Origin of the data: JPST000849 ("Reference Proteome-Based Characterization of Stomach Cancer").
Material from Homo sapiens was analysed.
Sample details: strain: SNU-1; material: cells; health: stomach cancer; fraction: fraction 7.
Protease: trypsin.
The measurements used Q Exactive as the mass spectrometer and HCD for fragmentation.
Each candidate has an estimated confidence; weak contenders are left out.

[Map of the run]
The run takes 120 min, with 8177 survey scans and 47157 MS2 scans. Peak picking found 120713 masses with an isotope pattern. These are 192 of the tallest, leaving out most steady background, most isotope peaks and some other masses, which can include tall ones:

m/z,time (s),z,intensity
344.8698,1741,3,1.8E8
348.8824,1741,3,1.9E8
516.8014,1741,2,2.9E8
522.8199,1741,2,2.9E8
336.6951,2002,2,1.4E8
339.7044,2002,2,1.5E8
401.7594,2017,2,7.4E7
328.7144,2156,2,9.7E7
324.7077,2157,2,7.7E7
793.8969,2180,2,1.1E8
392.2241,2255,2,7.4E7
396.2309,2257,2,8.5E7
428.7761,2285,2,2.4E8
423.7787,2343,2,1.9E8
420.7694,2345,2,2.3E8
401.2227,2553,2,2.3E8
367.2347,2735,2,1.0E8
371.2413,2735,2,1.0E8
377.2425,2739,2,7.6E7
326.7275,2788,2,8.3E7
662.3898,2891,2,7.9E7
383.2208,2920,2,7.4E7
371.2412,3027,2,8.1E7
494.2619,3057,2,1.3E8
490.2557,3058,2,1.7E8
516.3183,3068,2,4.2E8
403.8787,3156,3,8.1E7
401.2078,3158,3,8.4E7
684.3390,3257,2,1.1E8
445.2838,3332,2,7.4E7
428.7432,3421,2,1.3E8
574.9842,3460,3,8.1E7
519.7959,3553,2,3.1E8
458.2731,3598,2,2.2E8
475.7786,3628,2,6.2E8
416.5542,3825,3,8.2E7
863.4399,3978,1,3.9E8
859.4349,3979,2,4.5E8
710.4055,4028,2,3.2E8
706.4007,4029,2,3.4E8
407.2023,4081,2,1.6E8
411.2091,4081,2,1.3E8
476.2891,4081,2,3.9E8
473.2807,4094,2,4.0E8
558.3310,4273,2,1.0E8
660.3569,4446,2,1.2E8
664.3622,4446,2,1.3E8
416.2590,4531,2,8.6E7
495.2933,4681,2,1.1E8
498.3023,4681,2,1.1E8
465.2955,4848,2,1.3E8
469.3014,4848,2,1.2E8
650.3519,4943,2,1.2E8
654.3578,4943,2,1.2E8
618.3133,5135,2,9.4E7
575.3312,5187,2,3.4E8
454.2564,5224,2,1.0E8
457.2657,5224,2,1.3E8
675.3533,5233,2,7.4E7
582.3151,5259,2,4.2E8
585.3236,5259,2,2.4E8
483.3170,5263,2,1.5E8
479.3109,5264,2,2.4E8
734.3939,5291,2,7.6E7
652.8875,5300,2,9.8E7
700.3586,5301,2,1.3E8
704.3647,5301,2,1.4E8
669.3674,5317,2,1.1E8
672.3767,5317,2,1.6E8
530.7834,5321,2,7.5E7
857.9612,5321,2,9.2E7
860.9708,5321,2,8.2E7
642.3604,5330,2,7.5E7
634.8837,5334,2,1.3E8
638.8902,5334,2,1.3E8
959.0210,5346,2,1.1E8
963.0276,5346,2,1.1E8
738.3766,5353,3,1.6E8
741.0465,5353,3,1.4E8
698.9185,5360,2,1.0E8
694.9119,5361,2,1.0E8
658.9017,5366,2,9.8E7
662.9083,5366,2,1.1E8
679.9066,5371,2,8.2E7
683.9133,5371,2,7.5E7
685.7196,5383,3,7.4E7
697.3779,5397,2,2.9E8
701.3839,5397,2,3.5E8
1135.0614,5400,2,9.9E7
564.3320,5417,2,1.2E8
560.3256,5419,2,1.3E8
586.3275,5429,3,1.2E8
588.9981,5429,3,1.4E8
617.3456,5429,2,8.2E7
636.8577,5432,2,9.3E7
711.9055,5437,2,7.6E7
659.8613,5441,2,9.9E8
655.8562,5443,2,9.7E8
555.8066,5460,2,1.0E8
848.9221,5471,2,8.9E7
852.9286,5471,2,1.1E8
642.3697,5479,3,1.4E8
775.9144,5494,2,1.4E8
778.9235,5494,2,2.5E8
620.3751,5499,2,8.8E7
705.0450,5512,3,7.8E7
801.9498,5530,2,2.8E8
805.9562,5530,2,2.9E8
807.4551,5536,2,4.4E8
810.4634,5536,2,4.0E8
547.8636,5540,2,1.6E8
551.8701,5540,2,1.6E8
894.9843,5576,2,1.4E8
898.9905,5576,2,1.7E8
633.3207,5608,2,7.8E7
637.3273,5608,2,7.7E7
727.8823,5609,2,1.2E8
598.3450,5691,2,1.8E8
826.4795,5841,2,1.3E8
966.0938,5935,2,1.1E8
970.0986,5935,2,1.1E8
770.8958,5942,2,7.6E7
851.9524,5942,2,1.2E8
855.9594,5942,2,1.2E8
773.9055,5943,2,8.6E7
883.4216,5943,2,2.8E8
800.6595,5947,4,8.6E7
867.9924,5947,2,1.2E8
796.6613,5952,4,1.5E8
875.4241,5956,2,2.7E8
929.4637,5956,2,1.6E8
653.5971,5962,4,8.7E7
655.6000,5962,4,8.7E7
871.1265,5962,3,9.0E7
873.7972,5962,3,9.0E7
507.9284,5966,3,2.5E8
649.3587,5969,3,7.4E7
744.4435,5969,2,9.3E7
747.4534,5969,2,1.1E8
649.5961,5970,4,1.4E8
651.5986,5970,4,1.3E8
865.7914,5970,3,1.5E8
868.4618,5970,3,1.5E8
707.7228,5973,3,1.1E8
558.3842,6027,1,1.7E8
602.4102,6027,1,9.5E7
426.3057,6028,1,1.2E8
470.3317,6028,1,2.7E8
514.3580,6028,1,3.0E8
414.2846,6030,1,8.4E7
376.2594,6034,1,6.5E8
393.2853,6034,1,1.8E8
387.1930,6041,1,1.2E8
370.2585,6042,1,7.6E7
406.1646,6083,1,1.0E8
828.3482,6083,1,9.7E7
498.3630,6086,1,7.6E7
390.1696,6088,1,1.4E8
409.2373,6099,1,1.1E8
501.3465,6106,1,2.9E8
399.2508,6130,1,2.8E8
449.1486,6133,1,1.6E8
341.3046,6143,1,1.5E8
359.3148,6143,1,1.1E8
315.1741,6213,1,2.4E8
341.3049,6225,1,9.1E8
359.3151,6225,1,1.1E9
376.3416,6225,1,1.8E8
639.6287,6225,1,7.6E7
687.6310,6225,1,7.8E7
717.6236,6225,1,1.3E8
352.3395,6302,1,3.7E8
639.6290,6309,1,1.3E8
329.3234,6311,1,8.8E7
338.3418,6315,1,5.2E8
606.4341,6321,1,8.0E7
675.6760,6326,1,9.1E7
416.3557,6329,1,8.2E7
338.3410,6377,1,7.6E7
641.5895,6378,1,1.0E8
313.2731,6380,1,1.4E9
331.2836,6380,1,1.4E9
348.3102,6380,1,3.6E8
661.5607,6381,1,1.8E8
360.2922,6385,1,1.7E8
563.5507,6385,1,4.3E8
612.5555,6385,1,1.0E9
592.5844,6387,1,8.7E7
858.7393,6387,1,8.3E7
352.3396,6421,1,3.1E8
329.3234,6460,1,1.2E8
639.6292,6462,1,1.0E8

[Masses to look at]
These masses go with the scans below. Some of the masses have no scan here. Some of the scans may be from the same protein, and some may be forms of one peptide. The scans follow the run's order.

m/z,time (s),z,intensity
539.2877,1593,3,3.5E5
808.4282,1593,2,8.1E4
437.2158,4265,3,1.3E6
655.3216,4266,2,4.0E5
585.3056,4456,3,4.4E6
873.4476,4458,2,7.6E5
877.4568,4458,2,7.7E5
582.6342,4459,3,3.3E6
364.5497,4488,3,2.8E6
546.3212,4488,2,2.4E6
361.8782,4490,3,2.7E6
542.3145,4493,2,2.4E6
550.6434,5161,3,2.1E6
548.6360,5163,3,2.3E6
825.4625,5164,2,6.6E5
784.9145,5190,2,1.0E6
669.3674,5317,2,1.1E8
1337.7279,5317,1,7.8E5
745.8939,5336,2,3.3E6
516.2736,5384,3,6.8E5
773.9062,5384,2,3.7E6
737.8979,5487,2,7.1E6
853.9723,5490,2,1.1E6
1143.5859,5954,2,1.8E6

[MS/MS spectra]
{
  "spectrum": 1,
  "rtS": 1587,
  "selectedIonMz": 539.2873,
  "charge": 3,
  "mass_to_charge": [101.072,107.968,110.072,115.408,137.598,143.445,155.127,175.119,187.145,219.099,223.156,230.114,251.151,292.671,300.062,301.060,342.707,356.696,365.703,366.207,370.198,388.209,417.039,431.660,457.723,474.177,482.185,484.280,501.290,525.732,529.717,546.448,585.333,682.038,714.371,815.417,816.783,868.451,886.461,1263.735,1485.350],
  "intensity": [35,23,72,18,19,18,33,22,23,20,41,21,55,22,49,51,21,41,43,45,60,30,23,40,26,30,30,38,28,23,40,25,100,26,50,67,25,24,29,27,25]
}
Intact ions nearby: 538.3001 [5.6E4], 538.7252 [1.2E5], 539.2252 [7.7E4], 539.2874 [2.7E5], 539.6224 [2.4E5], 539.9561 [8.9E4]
Fragment annotation: {"y4": 484.280, "y5": 585.333, "y6": 714.371, "y7": 815.417, "y8": 886.461, "b2": 251.151, "b3": 388.209, "b4": 501.290, "b6 2+": 365.703, "y3-NH3": 366.207, "y8-H2O": 868.451, "b3-H2O": 370.198, "b5-H2O 2+": 292.671, "b6-H2O 2+": 356.696, "a2": 223.156, "int(TQ)": 230.114, "immonium Q": 101.072, "immonium H": 110.072}
Rank 1: HIHITQATETTTTR(+6)
Est. probability: 0.99
From: Clathrin interactor 1 (CLINT1, Q14677)

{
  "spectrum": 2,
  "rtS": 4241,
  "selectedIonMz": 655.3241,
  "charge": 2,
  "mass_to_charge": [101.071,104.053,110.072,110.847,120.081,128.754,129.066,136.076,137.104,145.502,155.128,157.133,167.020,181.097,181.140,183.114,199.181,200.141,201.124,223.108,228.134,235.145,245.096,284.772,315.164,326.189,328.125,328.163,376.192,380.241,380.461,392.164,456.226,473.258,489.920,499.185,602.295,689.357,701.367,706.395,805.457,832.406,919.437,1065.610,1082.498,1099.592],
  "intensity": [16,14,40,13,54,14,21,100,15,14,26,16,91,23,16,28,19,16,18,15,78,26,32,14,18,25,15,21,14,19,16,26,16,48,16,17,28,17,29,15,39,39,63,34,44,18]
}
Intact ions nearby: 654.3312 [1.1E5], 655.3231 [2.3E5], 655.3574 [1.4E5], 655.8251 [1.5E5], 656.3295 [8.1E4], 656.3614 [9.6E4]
Fragment annotation: {"y1": 155.128, "y3": 326.189, "y4": 473.258, "y5": 602.295, "y6": 701.367, "y7": 832.406, "y8": 919.437, "y9": 1082.498, "b2": 129.066, "b3": 228.134, "y4-NH3": 456.226, "a2": 101.071, "a3": 200.141, "immonium M": 104.053, "immonium F": 120.081, "immonium Y": 136.076}
Rank 1: GAVYSMVEFNGK(+8)
Est. probability: 0.99
From: DNA damage-binding protein 1 (DDB1, Q16531)

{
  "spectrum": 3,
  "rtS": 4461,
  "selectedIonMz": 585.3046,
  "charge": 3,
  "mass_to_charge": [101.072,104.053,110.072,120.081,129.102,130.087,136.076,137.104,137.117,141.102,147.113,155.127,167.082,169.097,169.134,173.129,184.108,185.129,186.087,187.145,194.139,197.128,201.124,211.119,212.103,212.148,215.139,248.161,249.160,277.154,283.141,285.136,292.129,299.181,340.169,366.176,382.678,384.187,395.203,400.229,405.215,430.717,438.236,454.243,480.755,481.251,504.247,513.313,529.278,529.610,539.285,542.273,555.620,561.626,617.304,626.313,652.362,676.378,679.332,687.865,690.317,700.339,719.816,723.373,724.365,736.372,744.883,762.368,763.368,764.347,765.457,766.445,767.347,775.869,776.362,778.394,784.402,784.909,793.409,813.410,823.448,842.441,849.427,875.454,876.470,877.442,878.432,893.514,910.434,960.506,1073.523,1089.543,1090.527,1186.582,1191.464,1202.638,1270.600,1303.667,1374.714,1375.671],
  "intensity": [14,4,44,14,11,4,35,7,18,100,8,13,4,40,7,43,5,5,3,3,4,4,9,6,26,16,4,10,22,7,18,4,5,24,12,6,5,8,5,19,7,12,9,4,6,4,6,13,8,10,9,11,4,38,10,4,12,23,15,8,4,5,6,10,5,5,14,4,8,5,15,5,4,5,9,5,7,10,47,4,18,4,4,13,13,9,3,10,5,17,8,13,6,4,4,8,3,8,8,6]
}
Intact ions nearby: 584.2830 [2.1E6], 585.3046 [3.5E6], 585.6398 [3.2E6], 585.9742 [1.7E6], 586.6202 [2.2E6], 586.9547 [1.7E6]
Fragment annotation: {"y1": 155.127, "y2": 212.148, "y3": 299.181, "y4": 400.229, "y5": 513.313, "y6": 676.378, "y7": 823.448, "y8": 960.506, "y8 2+": 480.755, "y9": 1089.543, "y10": 1202.638, "y11": 1303.667, "y12": 1374.714, "y12 2+": 687.865, "y13 2+": 744.883, "y14 2+": 793.409, "y14 3+": 529.278, "y15 3+": 561.626, "b2": 169.097, "y1-H2O": 137.117, "y2-H2O": 194.139, "y13-NH3 2+": 736.372, "y14-H2O 2+": 784.402, "b14-NH3 2+": 763.368, "a2": 141.102, "int(PN-CO)": 184.108, "int(NA)": 186.087, "int(TL-CO)": 187.145, "int(TL-H2O)": 197.128, "int(PN)": 212.103, "int(TL)": 215.139, "int(YL-CO)": 249.160, "int(YL)": 277.154, "int(PNA)": 283.141, "int(HF)": 285.136, "int(PNAT)": 384.187, "int(PNATLE)": 626.313, "immonium H": 110.072, "immonium F": 120.081, "immonium Y": 136.076, "y14 3+ isotope": 529.610, "y14-H2O 2+ isotope": 784.909}
Rank 1: APPNATLEHFYLTSGK(+8)
Est. probability: 0.99
From: Ceramide synthase 2 (CERS2, Q96G23)

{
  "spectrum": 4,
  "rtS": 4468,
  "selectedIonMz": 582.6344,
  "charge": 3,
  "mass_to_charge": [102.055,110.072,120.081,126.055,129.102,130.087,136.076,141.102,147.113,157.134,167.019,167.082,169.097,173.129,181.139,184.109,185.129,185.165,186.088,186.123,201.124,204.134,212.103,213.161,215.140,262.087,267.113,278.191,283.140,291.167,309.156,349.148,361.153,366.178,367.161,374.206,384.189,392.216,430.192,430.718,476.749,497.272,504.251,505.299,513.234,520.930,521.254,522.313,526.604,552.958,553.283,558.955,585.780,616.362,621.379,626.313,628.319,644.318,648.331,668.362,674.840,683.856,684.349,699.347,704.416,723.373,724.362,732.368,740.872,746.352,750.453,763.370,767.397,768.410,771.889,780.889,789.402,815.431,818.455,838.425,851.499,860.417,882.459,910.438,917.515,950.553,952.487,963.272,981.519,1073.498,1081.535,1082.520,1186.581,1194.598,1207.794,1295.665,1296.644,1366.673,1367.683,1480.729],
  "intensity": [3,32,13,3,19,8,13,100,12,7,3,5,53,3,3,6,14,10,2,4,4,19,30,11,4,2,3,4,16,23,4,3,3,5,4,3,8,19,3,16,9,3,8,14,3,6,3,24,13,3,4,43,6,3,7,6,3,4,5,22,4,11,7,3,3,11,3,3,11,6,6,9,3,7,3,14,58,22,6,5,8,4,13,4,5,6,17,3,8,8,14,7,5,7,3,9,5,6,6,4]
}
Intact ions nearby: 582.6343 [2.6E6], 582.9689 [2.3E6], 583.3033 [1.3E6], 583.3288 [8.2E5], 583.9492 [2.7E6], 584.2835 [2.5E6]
Relative to scan 3, this peptide measures about 8.01 Da lighter. The peaks in common include scan 3's b2. Shifted by that mass: that scan's y1 to 147.113, y2 to 204.134, y3 to 291.167, y4 to 392.216, y5 to 505.299.
Fragment annotation: {"y1": 147.113, "y2": 204.134, "y3": 291.167, "y4": 392.216, "y5": 505.299, "y6": 668.362, "y7": 815.431, "y8": 952.487, "y8 2+": 476.749, "y9": 1081.535, "y11": 1295.665, "y11 2+": 648.331, "y12 2+": 683.856, "y13": 1480.729, "y13 2+": 740.872, "y14 2+": 789.402, "y14 3+": 526.604, "y15 3+": 558.955, "b2": 169.097, "b14 2+": 771.889, "y1-H2O": 129.102, "y1-NH3": 130.087, "y2-H2O": 186.123, "y4-H2O": 374.206, "y13-NH3 2+": 732.368, "y14-NH3 2+": 780.889, "b14-NH3 2+": 763.370, "a2": 141.102, "int(PN-CO)": 184.109, "int(NA)": 186.088, "int(PN)": 212.103, "int(TL)": 215.140, "int(PNA)": 283.140, "int(PPN)": 309.156, "int(PNAT)": 384.189, "int(PNATL)": 497.272, "int(PNATLE)": 626.313, "immonium E": 102.055, "immonium H": 110.072, "immonium F": 120.081, "immonium Y": 136.076}
Rank 1: APPNATLEHFYLTSGK
Est. probability: 0.99
From: Ceramide synthase 2 (CERS2, Q96G23)

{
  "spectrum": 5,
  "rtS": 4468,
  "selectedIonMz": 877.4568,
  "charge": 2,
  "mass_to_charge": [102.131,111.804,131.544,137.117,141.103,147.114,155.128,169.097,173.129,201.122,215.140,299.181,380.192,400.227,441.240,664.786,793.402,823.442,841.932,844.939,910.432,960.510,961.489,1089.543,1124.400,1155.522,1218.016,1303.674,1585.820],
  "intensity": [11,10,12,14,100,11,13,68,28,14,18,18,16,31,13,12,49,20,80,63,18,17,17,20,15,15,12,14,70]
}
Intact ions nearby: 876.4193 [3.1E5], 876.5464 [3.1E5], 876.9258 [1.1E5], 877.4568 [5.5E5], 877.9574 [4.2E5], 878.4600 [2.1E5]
The same neutral mass as scan 3, at another charge and at about the same time. Recurring here: that scan's y1, y3, y4, y7, y8, y9, y11 and y14 2+.
Fragment annotation: {"y1": 155.128, "y3": 299.181, "y4": 400.227, "y7": 823.442, "y8": 960.510, "y9": 1089.543, "y11": 1303.674, "y14": 1585.820, "y14 2+": 793.402, "y15 2+": 841.932, "b2": 169.097, "b4": 380.192, "y1-H2O": 137.117, "a2": 141.103, "int(TL)": 215.140}
Rank 1: APPNATLEHFYLTSGK(+8)
Est. probability: 0.99
From: Ceramide synthase 2 (CERS2, Q96G23)

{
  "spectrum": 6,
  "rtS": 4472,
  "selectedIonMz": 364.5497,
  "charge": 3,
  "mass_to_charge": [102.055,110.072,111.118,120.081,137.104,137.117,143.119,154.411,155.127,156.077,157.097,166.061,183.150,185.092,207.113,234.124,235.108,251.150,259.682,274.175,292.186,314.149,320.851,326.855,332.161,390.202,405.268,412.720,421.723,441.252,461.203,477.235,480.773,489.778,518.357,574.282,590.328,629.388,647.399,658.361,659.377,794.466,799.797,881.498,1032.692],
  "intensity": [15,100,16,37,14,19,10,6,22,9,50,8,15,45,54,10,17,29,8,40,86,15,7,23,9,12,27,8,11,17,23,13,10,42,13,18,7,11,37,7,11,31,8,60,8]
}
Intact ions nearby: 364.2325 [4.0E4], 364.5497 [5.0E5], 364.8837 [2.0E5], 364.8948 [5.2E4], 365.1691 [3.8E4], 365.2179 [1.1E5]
Fragment annotation: {"y1": 155.127, "y2": 292.186, "y3": 405.268, "y4": 518.357, "y4 2+": 259.682, "y5": 647.399, "y6": 794.466, "y7": 881.498, "y7 2+": 441.252, "y8 2+": 489.778, "y8 3+": 326.855, "b5": 574.282, "y1-H2O": 137.117, "y2-H2O": 274.175, "y5-H2O": 629.388, "y8-H2O 2+": 480.773, "a2": 183.150, "int(PS-CO)": 157.097, "int(PS)": 185.092, "int(SF-CO)": 207.113, "int(SF)": 235.108, "int(LH)": 251.150, "int(PSF-H2O)": 314.149, "int(PSF)": 332.161, "int(FEL)": 390.202, "int(PSFE)": 461.203, "int(SFEL)": 477.235, "immonium E": 102.055, "immonium H": 110.072, "immonium F": 120.081}
Rank 1: LPSFELLHK(+8)
Est. probability: 0.99
From: DNA damage-binding protein 1 (DDB1, Q16531)

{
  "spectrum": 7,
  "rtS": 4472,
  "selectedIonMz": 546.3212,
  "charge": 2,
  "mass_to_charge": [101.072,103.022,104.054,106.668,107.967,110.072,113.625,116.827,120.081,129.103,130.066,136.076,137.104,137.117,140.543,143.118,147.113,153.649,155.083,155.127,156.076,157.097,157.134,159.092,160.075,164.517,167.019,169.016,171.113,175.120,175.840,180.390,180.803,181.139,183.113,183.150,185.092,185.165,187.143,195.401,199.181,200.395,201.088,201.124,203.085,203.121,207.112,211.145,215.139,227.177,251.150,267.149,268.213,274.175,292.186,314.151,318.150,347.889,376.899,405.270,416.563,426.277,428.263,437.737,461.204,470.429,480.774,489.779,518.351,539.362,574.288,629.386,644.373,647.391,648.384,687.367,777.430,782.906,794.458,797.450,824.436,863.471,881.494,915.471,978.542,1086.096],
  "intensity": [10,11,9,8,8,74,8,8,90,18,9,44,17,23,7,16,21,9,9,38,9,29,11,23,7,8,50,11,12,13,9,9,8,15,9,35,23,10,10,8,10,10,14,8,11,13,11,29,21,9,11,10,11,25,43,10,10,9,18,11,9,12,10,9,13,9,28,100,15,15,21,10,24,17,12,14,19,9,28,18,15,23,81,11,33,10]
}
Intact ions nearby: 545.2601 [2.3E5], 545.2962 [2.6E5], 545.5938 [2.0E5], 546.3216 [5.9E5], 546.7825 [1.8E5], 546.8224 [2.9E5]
Same neutral mass as scan 6, in a different charge state and at about the same time. Recurring here: that scan's y1, y2, y3, y4, y5, y6, y7 and y8 2+.
Fragment annotation: {"y1": 155.127, "y2": 292.186, "y3": 405.270, "y4": 518.351, "y5": 647.391, "y6": 794.458, "y7": 881.494, "y8": 978.542, "y8 2+": 489.779, "b2": 211.145, "b5": 574.288, "b6": 687.367, "y1-H2O": 137.117, "y2-H2O": 274.175, "y5-H2O": 629.386, "y6-NH3": 777.430, "y7-H2O": 863.471, "y8-H2O 2+": 480.774, "a2": 183.150, "int(PS-CO)": 157.097, "int(PS)": 185.092, "int(LL-CO)": 199.181, "int(LL)": 227.177, "int(LH)": 251.150, "int(PSFE)": 461.204, "immonium H": 110.072, "immonium F": 120.081}
Rank 1: LPSFELLHK(+8)
Est. probability: 0.99
From: DNA damage-binding protein 1 (DDB1, Q16531)

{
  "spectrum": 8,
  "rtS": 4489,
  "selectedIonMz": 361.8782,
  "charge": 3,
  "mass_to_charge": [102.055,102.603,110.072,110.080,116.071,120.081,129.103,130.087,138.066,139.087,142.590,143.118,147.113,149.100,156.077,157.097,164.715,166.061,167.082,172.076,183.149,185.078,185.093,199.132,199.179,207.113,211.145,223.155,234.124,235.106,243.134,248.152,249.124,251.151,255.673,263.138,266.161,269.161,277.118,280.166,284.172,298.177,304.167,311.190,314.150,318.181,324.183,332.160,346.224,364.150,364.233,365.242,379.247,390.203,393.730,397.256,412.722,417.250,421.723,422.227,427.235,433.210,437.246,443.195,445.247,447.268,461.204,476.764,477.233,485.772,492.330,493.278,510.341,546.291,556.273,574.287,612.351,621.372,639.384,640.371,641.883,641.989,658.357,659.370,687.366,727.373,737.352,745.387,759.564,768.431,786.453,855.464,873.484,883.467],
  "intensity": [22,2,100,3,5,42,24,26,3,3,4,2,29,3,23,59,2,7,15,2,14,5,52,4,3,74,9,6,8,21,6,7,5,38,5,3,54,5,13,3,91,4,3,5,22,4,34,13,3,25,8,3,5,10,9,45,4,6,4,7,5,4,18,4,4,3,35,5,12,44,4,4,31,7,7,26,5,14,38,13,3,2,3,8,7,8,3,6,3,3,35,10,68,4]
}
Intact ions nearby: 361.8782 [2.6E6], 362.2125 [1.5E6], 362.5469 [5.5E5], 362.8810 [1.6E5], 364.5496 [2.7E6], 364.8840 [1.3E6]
Against scan 6, the neutral mass is about 8.01 Da lighter. The peaks in common include scan 6's b5. Shifted by that mass, divided by the ion's charge: scan 6's y1 to 147.113, y2 to 284.172, y3 to 397.256, y4 to 510.341, y4 2+ to 255.673.
Fragment annotation: {"y1": 147.113, "y2": 284.172, "y2 2+": 142.590, "y3": 397.256, "y3 2+": 199.132, "y4": 510.341, "y4 2+": 255.673, "y5": 639.384, "y6": 786.453, "y6 2+": 393.730, "y7": 873.484, "y7 2+": 437.246, "y8 2+": 485.772, "y8 3+": 324.183, "b2": 211.145, "b3": 298.177, "b4": 445.247, "b5": 574.287, "b6": 687.366, "y1-H2O": 129.103, "y1-NH3": 130.087, "y2-H2O": 266.161, "y3-H2O": 379.247, "y4-H2O": 492.330, "y5-H2O": 621.372, "y5-H2O 2+": 311.190, "y8-H2O 2+": 476.764, "b3-H2O": 280.166, "b4-H2O": 427.235, "b5-H2O": 556.273, "a2": 183.149, "a4": 417.250, "a5": 546.291, "int(PS-CO)": 157.097, "int(PS-H2O)": 167.082, "int(PS)": 185.093, "int(SF-CO)": 207.113, "int(LH-CO)": 223.155, "int(SF)": 235.106, "int(EL)": 243.134, "int(FE-CO)": 249.124, "int(LH)": 251.151, "int(FE)": 277.118, "int(PSF-H2O)": 314.150, "int(PSF)": 332.160, "int(SFE)": 364.150, "int(LLH)": 364.233, "int(FEL)": 390.203, "int(PSFE)": 461.204, "int(SFEL)": 477.233, "int(ELLH)": 493.278, "immonium E": 102.055, "immonium H": 110.072, "immonium F": 120.081}
Rank 1: LPSFELLHK
Est. probability: 0.99
From: DNA damage-binding protein 1 (DDB1, Q16531)

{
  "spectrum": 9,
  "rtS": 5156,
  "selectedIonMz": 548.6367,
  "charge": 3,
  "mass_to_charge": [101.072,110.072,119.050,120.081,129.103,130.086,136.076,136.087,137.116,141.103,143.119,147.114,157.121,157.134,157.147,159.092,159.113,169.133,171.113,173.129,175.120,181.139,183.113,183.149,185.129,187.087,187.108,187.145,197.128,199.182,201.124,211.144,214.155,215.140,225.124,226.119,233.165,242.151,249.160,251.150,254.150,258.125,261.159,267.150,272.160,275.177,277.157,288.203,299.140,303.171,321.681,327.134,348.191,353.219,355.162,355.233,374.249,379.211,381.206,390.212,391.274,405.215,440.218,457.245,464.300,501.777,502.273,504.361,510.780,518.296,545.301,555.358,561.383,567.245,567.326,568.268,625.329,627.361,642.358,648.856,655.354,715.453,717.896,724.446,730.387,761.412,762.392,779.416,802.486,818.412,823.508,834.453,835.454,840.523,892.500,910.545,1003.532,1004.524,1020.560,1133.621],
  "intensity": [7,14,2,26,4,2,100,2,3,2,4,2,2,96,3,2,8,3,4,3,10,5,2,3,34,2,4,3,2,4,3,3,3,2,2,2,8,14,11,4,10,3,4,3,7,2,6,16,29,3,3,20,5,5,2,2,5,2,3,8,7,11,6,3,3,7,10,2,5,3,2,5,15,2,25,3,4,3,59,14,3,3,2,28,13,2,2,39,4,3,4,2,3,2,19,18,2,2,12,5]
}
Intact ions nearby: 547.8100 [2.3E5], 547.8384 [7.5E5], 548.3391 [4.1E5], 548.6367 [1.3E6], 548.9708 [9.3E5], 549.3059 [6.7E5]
Fragment annotation: {"y1": 175.120, "y2": 288.203, "y4": 545.301, "y5": 642.358, "y5 2+": 321.681, "y6": 779.416, "y6 2+": 390.212, "y7": 892.500, "y8": 1020.560, "y8 2+": 510.780, "y9 2+": 567.326, "y10 2+": 648.856, "y11 2+": 730.387, "b2": 185.129, "b3": 348.191, "b8 2+": 501.777, "y5-NH3": 625.329, "y6-H2O": 761.412, "y6-NH3": 762.392, "y6-H2O 2+": 381.206, "y8-NH3": 1003.532, "y8-NH3 2+": 502.273, "a2": 157.134, "int(LQ-CO)": 214.155, "int(PQ)": 226.119, "int(LQ)": 242.151, "int(LY-CO)": 249.160, "int(IH)": 251.150, "int(LY)": 277.157, "int(YY-CO)": 299.140, "int(YY)": 327.134, "int(PQE)": 355.162, "int(LQI)": 355.233, "int(QIH)": 379.211, "int(YLQ)": 405.215, "int(LYY)": 440.218, "int(YLQI)": 518.296, "immonium Q": 101.072, "immonium H": 110.072, "immonium Y": 136.076}
Rank 1: ALYYLQIHPQELR
Est. probability: 0.99
From: DNA damage-binding protein 1 (DDB1, Q16531)

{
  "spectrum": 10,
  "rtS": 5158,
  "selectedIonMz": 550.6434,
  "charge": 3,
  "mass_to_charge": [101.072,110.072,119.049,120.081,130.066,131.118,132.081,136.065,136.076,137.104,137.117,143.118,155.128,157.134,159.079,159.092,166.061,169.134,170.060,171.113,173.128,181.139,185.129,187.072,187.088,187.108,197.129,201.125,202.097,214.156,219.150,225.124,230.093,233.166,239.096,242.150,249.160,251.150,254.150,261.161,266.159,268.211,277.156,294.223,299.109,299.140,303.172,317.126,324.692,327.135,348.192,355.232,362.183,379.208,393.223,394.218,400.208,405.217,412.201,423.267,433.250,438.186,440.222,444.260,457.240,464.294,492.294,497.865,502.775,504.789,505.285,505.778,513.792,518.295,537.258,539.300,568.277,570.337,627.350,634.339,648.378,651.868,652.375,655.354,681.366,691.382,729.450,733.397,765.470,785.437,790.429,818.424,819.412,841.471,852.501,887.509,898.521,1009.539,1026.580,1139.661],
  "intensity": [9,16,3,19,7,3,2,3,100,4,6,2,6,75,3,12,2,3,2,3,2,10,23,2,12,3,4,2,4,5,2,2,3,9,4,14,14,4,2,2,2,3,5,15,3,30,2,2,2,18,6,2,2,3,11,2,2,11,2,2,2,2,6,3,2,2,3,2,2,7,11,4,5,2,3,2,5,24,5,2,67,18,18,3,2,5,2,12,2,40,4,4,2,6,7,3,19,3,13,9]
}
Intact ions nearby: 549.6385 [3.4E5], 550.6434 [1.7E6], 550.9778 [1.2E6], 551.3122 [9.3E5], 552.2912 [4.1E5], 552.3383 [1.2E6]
Relative to scan 9, the neutral mass is about 6.02 Da heavier. The peaks in common include scan 9's b2 and b3. Shifted by that mass, divided by the ion's charge: that scan's y1 to 181.139, y2 to 294.223, y5 to 648.378, y5 2+ to 324.692, y6 to 785.437.
Fragment annotation: {"y1": 181.139, "y2": 294.223, "y3": 423.267, "y5": 648.378, "y5 2+": 324.692, "y6": 785.437, "y6 2+": 393.223, "y7": 898.521, "y8": 1026.580, "y8 2+": 513.792, "y9": 1139.661, "y9 2+": 570.337, "y10 2+": 651.868, "y11 2+": 733.397, "b2": 185.129, "b3": 348.192, "y8-H2O 2+": 504.789, "y8-NH3 2+": 505.285, "a2": 157.134, "int(LQ-CO)": 214.156, "int(LQ)": 242.150, "int(LY-CO)": 249.160, "int(IH)": 251.150, "int(LY)": 277.156, "int(YY-CO)": 299.140, "int(YY)": 327.135, "int(LQI)": 355.232, "int(QIH)": 379.208, "int(LYY)": 440.222, "int(LQIH)": 492.294, "int(YLQI)": 518.295, "int(YYLQ)": 568.277, "immonium Q": 101.072, "immonium H": 110.072, "immonium Y": 136.076, "y10 2+ isotope": 652.375}
Rank 1: ALYYLQIHPQELR(+6)
Est. probability: 0.99
From: DNA damage-binding protein 1 (DDB1, Q16531)

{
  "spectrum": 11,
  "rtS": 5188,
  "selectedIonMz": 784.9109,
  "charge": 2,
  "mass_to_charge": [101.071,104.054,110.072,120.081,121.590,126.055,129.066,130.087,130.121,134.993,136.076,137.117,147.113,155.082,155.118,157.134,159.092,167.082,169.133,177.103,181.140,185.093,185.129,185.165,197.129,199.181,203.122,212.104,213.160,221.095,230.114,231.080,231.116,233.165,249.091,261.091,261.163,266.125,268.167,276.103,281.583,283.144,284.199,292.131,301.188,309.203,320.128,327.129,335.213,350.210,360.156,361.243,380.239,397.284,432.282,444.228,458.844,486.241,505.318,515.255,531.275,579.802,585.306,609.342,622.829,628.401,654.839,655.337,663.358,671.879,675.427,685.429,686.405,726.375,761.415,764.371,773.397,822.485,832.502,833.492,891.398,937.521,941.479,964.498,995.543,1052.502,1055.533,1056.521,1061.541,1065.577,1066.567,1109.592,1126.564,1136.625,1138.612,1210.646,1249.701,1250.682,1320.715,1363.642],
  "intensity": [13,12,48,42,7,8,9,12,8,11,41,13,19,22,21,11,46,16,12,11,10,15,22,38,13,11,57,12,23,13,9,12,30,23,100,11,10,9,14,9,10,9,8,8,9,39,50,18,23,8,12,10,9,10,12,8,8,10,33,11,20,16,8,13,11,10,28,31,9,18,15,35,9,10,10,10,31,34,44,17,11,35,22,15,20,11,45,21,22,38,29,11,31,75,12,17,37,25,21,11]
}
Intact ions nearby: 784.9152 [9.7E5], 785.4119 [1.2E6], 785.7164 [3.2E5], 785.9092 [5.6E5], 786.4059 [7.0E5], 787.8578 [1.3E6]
Fragment annotation: {"y1": 181.140, "y3": 335.213, "y5": 505.318, "y7": 675.427, "y8": 822.485, "y9": 937.521, "y10": 1065.577, "y11": 1136.625, "y12": 1249.701, "y13": 1320.715, "b2": 249.091, "b3": 320.128, "y2-NH3": 261.163, "b2-CH4SO": 185.093, "b2-H2O": 231.080, "b5-H2O": 486.241, "a2": 221.095, "a3": 292.131, "int(LGP)": 268.167, "immonium Q": 101.071, "immonium M": 104.054, "immonium F": 120.081}
Rank 1: M(ox)TALAQDFAVGLGPR(+6)
Est. probability: 0.99
From: Carnitine O-palmitoyltransferase 1, liver isoform (CPT1A, P50416)

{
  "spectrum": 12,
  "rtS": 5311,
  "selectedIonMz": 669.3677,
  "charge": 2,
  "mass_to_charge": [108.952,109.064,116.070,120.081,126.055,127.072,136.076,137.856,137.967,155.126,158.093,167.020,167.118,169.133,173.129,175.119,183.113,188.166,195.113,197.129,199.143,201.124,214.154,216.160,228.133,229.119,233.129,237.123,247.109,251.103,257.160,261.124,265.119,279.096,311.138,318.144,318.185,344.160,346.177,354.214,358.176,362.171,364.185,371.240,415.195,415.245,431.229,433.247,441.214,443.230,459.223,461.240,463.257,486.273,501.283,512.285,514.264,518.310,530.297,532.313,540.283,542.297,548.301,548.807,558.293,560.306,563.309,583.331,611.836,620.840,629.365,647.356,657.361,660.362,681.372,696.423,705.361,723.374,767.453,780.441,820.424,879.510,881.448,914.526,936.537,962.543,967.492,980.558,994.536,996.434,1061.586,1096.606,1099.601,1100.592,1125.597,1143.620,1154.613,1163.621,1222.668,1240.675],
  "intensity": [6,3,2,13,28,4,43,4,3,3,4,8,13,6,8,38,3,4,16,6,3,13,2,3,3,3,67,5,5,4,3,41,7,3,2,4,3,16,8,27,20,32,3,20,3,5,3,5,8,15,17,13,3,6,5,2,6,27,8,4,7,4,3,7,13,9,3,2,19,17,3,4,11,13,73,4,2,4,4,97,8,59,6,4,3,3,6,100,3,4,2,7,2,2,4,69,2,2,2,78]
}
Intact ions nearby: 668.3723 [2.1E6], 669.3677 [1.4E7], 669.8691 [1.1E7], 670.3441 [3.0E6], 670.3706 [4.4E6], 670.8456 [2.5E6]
Fragment annotation: {"y1": 175.119, "y3": 371.240, "y4": 518.310, "y5": 681.372, "y6": 780.441, "y7": 879.510, "y8": 980.558, "y9": 1143.620, "y10": 1240.675, "y10 2+": 620.840, "b2": 195.113, "b3": 358.176, "b4": 459.223, "b5": 558.293, "b6": 657.361, "b7": 820.424, "b8": 967.492, "b10": 1163.621, "y1-NH3": 158.093, "y2-NH3": 257.160, "y3-NH3": 354.214, "y4-NH3": 501.283, "y8-H2O": 962.543, "y9-H2O 2+": 563.309, "y10-H2O": 1222.668, "y10-H2O 2+": 611.836, "b4-H2O": 441.214, "b5-H2O": 540.283, "a2": 167.118, "a4": 431.229, "a5": 530.297, "a6": 629.365, "precursor-H2O 2+": 660.362, "int(PV-CO)": 169.133, "int(TV-CO)": 173.129, "int(TV-H2O)": 183.113, "int(PV)": 197.129, "int(VV)": 199.143, "int(TV)": 201.124, "int(PY-CO)": 233.129, "int(YT-CO)": 237.123, "int(YT-H2O)": 247.109, "int(PY)": 261.124, "int(YT)": 265.119, "int(YF)": 311.138, "int(PYT-H2O)": 344.160, "int(YTV-H2O)": 346.177, "int(PYT)": 362.171, "int(YTV)": 364.185, "int(PYTV)": 461.240, "int(YTVV)": 463.257, "int(PYTVV)": 560.306, "int(PYTVVY)": 723.374, "immonium F": 120.081, "immonium Y": 136.076}
Rank 1: PPYTVVYFPVR
Est. probability: 0.99
From: Glutathione S-transferase P (GSTP1, P09211)

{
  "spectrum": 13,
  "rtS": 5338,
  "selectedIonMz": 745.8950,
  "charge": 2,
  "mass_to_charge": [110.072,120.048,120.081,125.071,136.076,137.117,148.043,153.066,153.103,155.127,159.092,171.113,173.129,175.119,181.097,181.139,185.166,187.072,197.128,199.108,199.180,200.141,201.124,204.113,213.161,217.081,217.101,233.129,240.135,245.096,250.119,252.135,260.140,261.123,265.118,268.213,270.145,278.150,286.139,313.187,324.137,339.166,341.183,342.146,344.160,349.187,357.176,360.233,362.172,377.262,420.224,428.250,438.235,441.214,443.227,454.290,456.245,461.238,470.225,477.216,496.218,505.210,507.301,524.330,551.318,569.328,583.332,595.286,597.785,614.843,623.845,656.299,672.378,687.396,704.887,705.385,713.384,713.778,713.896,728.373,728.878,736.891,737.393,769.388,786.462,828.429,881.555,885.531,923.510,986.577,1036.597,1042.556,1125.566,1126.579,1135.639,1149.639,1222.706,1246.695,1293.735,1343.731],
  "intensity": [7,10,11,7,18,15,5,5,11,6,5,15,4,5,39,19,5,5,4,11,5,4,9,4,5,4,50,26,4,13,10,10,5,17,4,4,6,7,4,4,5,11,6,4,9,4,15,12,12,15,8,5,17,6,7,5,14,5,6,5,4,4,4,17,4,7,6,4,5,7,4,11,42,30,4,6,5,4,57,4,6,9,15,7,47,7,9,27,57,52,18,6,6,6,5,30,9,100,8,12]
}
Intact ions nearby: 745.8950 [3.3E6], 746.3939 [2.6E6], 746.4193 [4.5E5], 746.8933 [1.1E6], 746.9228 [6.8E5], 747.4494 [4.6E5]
Fragment annotation: {"y1": 181.139, "y3": 377.262, "y4": 524.330, "y5": 687.396, "y6": 786.462, "y7": 885.531, "y8": 986.577, "y9": 1149.639, "y10": 1246.695, "y10 2+": 623.845, "y11": 1343.731, "y11 2+": 672.378, "b2": 245.096, "b3": 342.146, "b4": 505.210, "y3-NH3": 360.233, "y4-NH3": 507.301, "y10-H2O 2+": 614.843, "b2-CH4SO": 181.097, "b3-CH4SO": 278.150, "b3-H2O": 324.137, "b4-CH4SO": 441.214, "a1": 120.048, "a2": 217.101, "a4": 477.216, "precursor-CH4SO 2+": 713.896, "precursor-H2O 2+": 736.891, "int(TV-CO)": 173.129, "int(PV)": 197.128, "int(TV)": 201.124, "int(PY-CO)": 233.129, "int(PY)": 261.123, "int(YT)": 265.118, "int(PYT-H2O)": 344.160, "int(PYT)": 362.172, "int(PYTV)": 461.238, "immonium F": 120.081, "immonium Y": 136.076, "precursor-H2O 2+ isotope": 737.393}
Rank 1: M(ox)PPYTVVYFPVR(+6)
Est. probability: 0.99
From: Glutathione S-transferase P (GSTP1, P09211)

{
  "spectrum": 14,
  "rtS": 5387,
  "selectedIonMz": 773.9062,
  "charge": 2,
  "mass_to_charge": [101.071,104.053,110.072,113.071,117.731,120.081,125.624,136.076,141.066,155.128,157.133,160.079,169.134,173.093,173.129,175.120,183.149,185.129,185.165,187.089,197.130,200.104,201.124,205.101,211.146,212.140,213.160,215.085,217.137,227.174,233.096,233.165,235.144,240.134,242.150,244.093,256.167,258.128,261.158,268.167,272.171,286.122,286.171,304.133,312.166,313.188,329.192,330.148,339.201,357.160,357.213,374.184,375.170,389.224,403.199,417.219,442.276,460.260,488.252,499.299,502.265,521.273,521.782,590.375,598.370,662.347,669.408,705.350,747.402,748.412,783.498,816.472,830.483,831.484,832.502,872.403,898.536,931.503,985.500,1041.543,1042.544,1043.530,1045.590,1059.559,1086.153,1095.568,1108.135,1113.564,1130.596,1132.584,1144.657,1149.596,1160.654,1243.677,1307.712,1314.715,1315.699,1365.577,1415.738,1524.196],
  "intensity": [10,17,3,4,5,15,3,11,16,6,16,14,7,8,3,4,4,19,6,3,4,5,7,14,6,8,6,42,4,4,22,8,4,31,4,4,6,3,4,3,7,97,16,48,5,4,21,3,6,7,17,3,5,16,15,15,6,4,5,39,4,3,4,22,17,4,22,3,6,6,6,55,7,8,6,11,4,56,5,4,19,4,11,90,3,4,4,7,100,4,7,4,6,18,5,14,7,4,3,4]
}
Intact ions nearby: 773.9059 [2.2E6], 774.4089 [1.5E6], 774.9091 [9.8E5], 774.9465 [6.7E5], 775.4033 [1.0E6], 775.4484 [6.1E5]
Fragment annotation: {"y1": 175.120, "y2": 272.171, "y3": 329.192, "y4": 442.276, "y5": 499.299, "y6": 598.370, "y7": 669.408, "y8": 816.472, "y9": 931.503, "y10": 1059.559, "y11": 1130.596, "y12": 1243.677, "y13": 1314.715, "y14": 1415.738, "b2": 233.096, "b3": 304.133, "b4": 417.219, "b5": 488.252, "y3-NH3": 312.166, "y10-H2O": 1041.543, "y10-NH3": 1042.544, "y10-H2O 2+": 521.273, "y11-NH3": 1113.564, "b2-H2O": 215.085, "b3-H2O": 286.122, "a2": 205.101, "a4": 389.224, "a5": 460.260, "int(AL-CO)": 157.133, "int(TA)": 173.093, "int(AL)": 185.129, "int(AQ)": 200.104, "int(QD)": 244.093, "int(ALA)": 256.167, "int(LGP)": 268.167, "int(LAQ)": 313.188, "int(TALA)": 357.213, "immonium Q": 101.071, "immonium M": 104.053, "immonium F": 120.081}
Rank 1: MTALAQDFAVGLGPR
Est. probability: 0.99
From: Carnitine O-palmitoyltransferase 1, liver isoform (CPT1A, P50416)

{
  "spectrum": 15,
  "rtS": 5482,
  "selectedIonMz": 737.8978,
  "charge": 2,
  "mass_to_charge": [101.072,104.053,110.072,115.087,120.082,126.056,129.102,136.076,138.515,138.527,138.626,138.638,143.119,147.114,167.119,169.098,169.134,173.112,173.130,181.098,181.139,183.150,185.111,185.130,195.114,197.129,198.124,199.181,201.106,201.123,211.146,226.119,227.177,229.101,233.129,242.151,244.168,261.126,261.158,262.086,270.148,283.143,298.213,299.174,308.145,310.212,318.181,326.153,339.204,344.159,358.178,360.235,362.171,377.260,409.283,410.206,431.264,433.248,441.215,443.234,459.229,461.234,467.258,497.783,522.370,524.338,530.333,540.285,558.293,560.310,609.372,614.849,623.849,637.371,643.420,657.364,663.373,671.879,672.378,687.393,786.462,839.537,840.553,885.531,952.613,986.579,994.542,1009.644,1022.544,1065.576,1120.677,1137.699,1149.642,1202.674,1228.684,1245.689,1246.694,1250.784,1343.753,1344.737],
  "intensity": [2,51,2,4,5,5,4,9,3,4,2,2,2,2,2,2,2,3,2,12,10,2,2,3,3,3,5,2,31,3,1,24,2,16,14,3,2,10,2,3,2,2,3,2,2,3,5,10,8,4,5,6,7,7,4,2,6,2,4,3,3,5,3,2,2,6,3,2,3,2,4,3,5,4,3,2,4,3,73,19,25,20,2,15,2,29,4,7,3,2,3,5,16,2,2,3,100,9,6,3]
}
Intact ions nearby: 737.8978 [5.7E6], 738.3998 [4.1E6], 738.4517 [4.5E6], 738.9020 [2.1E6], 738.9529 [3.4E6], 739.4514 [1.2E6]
Against scan 13, the neutral mass is about 15.99 Da lighter. Recurring here: scan 13's y6, y7, y8, y9, y10, y10 2+, y11 and y11 2+. Shifted by that mass: scan 13's b2 to 229.101, b3 to 326.153.
Fragment annotation: {"y1": 181.139, "y3": 377.260, "y5": 687.393, "y6": 786.462, "y7": 885.531, "y8": 986.579, "y9": 1149.642, "y10": 1246.694, "y10 2+": 623.849, "y11": 1343.753, "y11 2+": 672.378, "b2": 229.101, "b3": 326.153, "y3-NH3": 360.235, "y10-H2O": 1228.684, "y10-H2O 2+": 614.849, "y11-H2O 2+": 663.373, "b3-H2O": 308.145, "a2": 201.106, "int(PP-CO)": 167.119, "int(PV-CO)": 169.134, "int(TV-CO)": 173.130, "int(PP)": 195.114, "int(PV)": 197.129, "int(TV)": 201.123, "int(PY-CO)": 233.129, "int(PY)": 261.126, "int(PYT-H2O)": 344.159, "int(PPY)": 358.178, "int(PYT)": 362.171, "int(VYF)": 410.206, "int(PPYTV)": 558.293, "int(PYTVV)": 560.310, "int(PPYTVV)": 657.364, "immonium M": 104.053, "immonium F": 120.082, "immonium Y": 136.076}
Rank 1: MPPYTVVYFPVR(+6)
Est. probability: 0.99
From: Glutathione S-transferase P (GSTP1, P09211)

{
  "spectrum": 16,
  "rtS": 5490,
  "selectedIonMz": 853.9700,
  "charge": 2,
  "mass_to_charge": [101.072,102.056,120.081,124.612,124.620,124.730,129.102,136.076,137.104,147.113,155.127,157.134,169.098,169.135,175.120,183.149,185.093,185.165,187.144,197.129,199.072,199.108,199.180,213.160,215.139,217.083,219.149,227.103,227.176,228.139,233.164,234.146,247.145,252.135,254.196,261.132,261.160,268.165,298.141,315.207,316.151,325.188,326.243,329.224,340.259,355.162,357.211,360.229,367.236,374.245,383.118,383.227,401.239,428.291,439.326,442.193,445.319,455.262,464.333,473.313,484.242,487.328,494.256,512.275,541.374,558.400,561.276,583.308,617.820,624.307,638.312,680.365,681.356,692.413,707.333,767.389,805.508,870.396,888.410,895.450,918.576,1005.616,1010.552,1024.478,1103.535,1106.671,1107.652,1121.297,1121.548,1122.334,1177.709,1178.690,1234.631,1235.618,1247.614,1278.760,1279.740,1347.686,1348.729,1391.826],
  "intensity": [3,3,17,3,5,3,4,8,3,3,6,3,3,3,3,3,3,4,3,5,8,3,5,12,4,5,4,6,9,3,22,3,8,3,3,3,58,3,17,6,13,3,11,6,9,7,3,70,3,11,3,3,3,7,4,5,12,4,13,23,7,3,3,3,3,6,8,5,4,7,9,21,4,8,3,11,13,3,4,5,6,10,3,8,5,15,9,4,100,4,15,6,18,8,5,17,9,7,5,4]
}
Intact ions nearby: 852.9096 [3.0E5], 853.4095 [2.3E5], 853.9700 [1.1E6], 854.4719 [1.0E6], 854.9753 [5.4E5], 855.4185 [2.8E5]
Fragment annotation: {"y1": 147.113, "y2": 234.146, "y4": 484.242, "y5": 583.308, "y6": 680.365, "y7": 767.389, "y8": 895.450, "y10": 1121.548, "y10 2+": 561.276, "y11": 1234.631, "y11 2+": 617.820, "b2": 261.160, "b3": 360.229, "b4": 473.313, "y1-H2O": 129.102, "y10-H2O": 1103.535, "b9-NH3": 1010.552, "a2": 233.164, "a4": 445.319, "int(PV-CO)": 169.135, "int(SP)": 185.093, "int(VL-CO)": 185.165, "int(PV)": 197.129, "int(PE-CO)": 199.108, "int(LL-CO)": 199.180, "int(VL)": 213.160, "int(FV-CO)": 219.149, "int(PE)": 227.103, "int(LL)": 227.176, "int(FV)": 247.145, "int(VLL)": 326.243, "int(PEQ)": 355.162, "int(PEQS)": 442.193, "int(PEQSPV)": 638.312, "immonium Q": 101.072, "immonium E": 102.056, "immonium F": 120.081, "immonium Y": 136.076}
Rank 1: LFVLLPEQSPVSYSK
Est. probability: 0.99
From: Ubiquitin carboxyl-terminal hydrolase 47 (USP47, Q96K76)

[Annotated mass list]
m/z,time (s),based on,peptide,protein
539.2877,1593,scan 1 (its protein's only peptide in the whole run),HIHITQATETTTTR(+6),CLINT1 (rests on one peptide)
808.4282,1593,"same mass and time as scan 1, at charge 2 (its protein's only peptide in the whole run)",HIHITQATETTTTR(+6),CLINT1 (rests on one peptide)
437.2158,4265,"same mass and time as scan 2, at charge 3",GAVYSMVEFNGK(+8),DDB1
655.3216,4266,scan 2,GAVYSMVEFNGK(+8),DDB1
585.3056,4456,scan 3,APPNATLEHFYLTSGK(+8),CERS2
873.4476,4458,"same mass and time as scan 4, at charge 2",APPNATLEHFYLTSGK,CERS2
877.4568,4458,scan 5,APPNATLEHFYLTSGK(+8),CERS2
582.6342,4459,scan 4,APPNATLEHFYLTSGK,CERS2
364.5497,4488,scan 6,LPSFELLHK(+8),DDB1
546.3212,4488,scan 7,LPSFELLHK(+8),DDB1
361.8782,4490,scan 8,LPSFELLHK,DDB1
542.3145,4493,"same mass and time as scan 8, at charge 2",LPSFELLHK,DDB1
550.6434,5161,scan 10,ALYYLQIHPQELR(+6),DDB1
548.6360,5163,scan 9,ALYYLQIHPQELR,DDB1
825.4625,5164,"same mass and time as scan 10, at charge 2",ALYYLQIHPQELR(+6),DDB1
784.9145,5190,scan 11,M(ox)TALAQDFAVGLGPR(+6),CPT1A
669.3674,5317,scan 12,PPYTVVYFPVR,GSTP1
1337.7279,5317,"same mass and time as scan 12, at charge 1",PPYTVVYFPVR,GSTP1
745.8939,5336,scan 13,M(ox)PPYTVVYFPVR(+6),GSTP1
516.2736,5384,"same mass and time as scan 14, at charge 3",MTALAQDFAVGLGPR,CPT1A
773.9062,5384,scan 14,MTALAQDFAVGLGPR,CPT1A
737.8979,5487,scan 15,MPPYTVVYFPVR(+6),GSTP1
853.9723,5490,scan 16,LFVLLPEQSPVSYSK,USP47
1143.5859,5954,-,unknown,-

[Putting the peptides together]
- Scans 2, 6, 7, 8, 9 and 10: 3 peptides of DNA damage-binding protein 1 (DDB1, Q16531). These scans cover residues 515-527, 571-579 and 868-879 of its 1140 residues.
- Scans 12, 13 and 15: 2 peptides of Glutathione S-transferase P (GSTP1, P09211). These scans cover residues 1-12 of its 210 residues.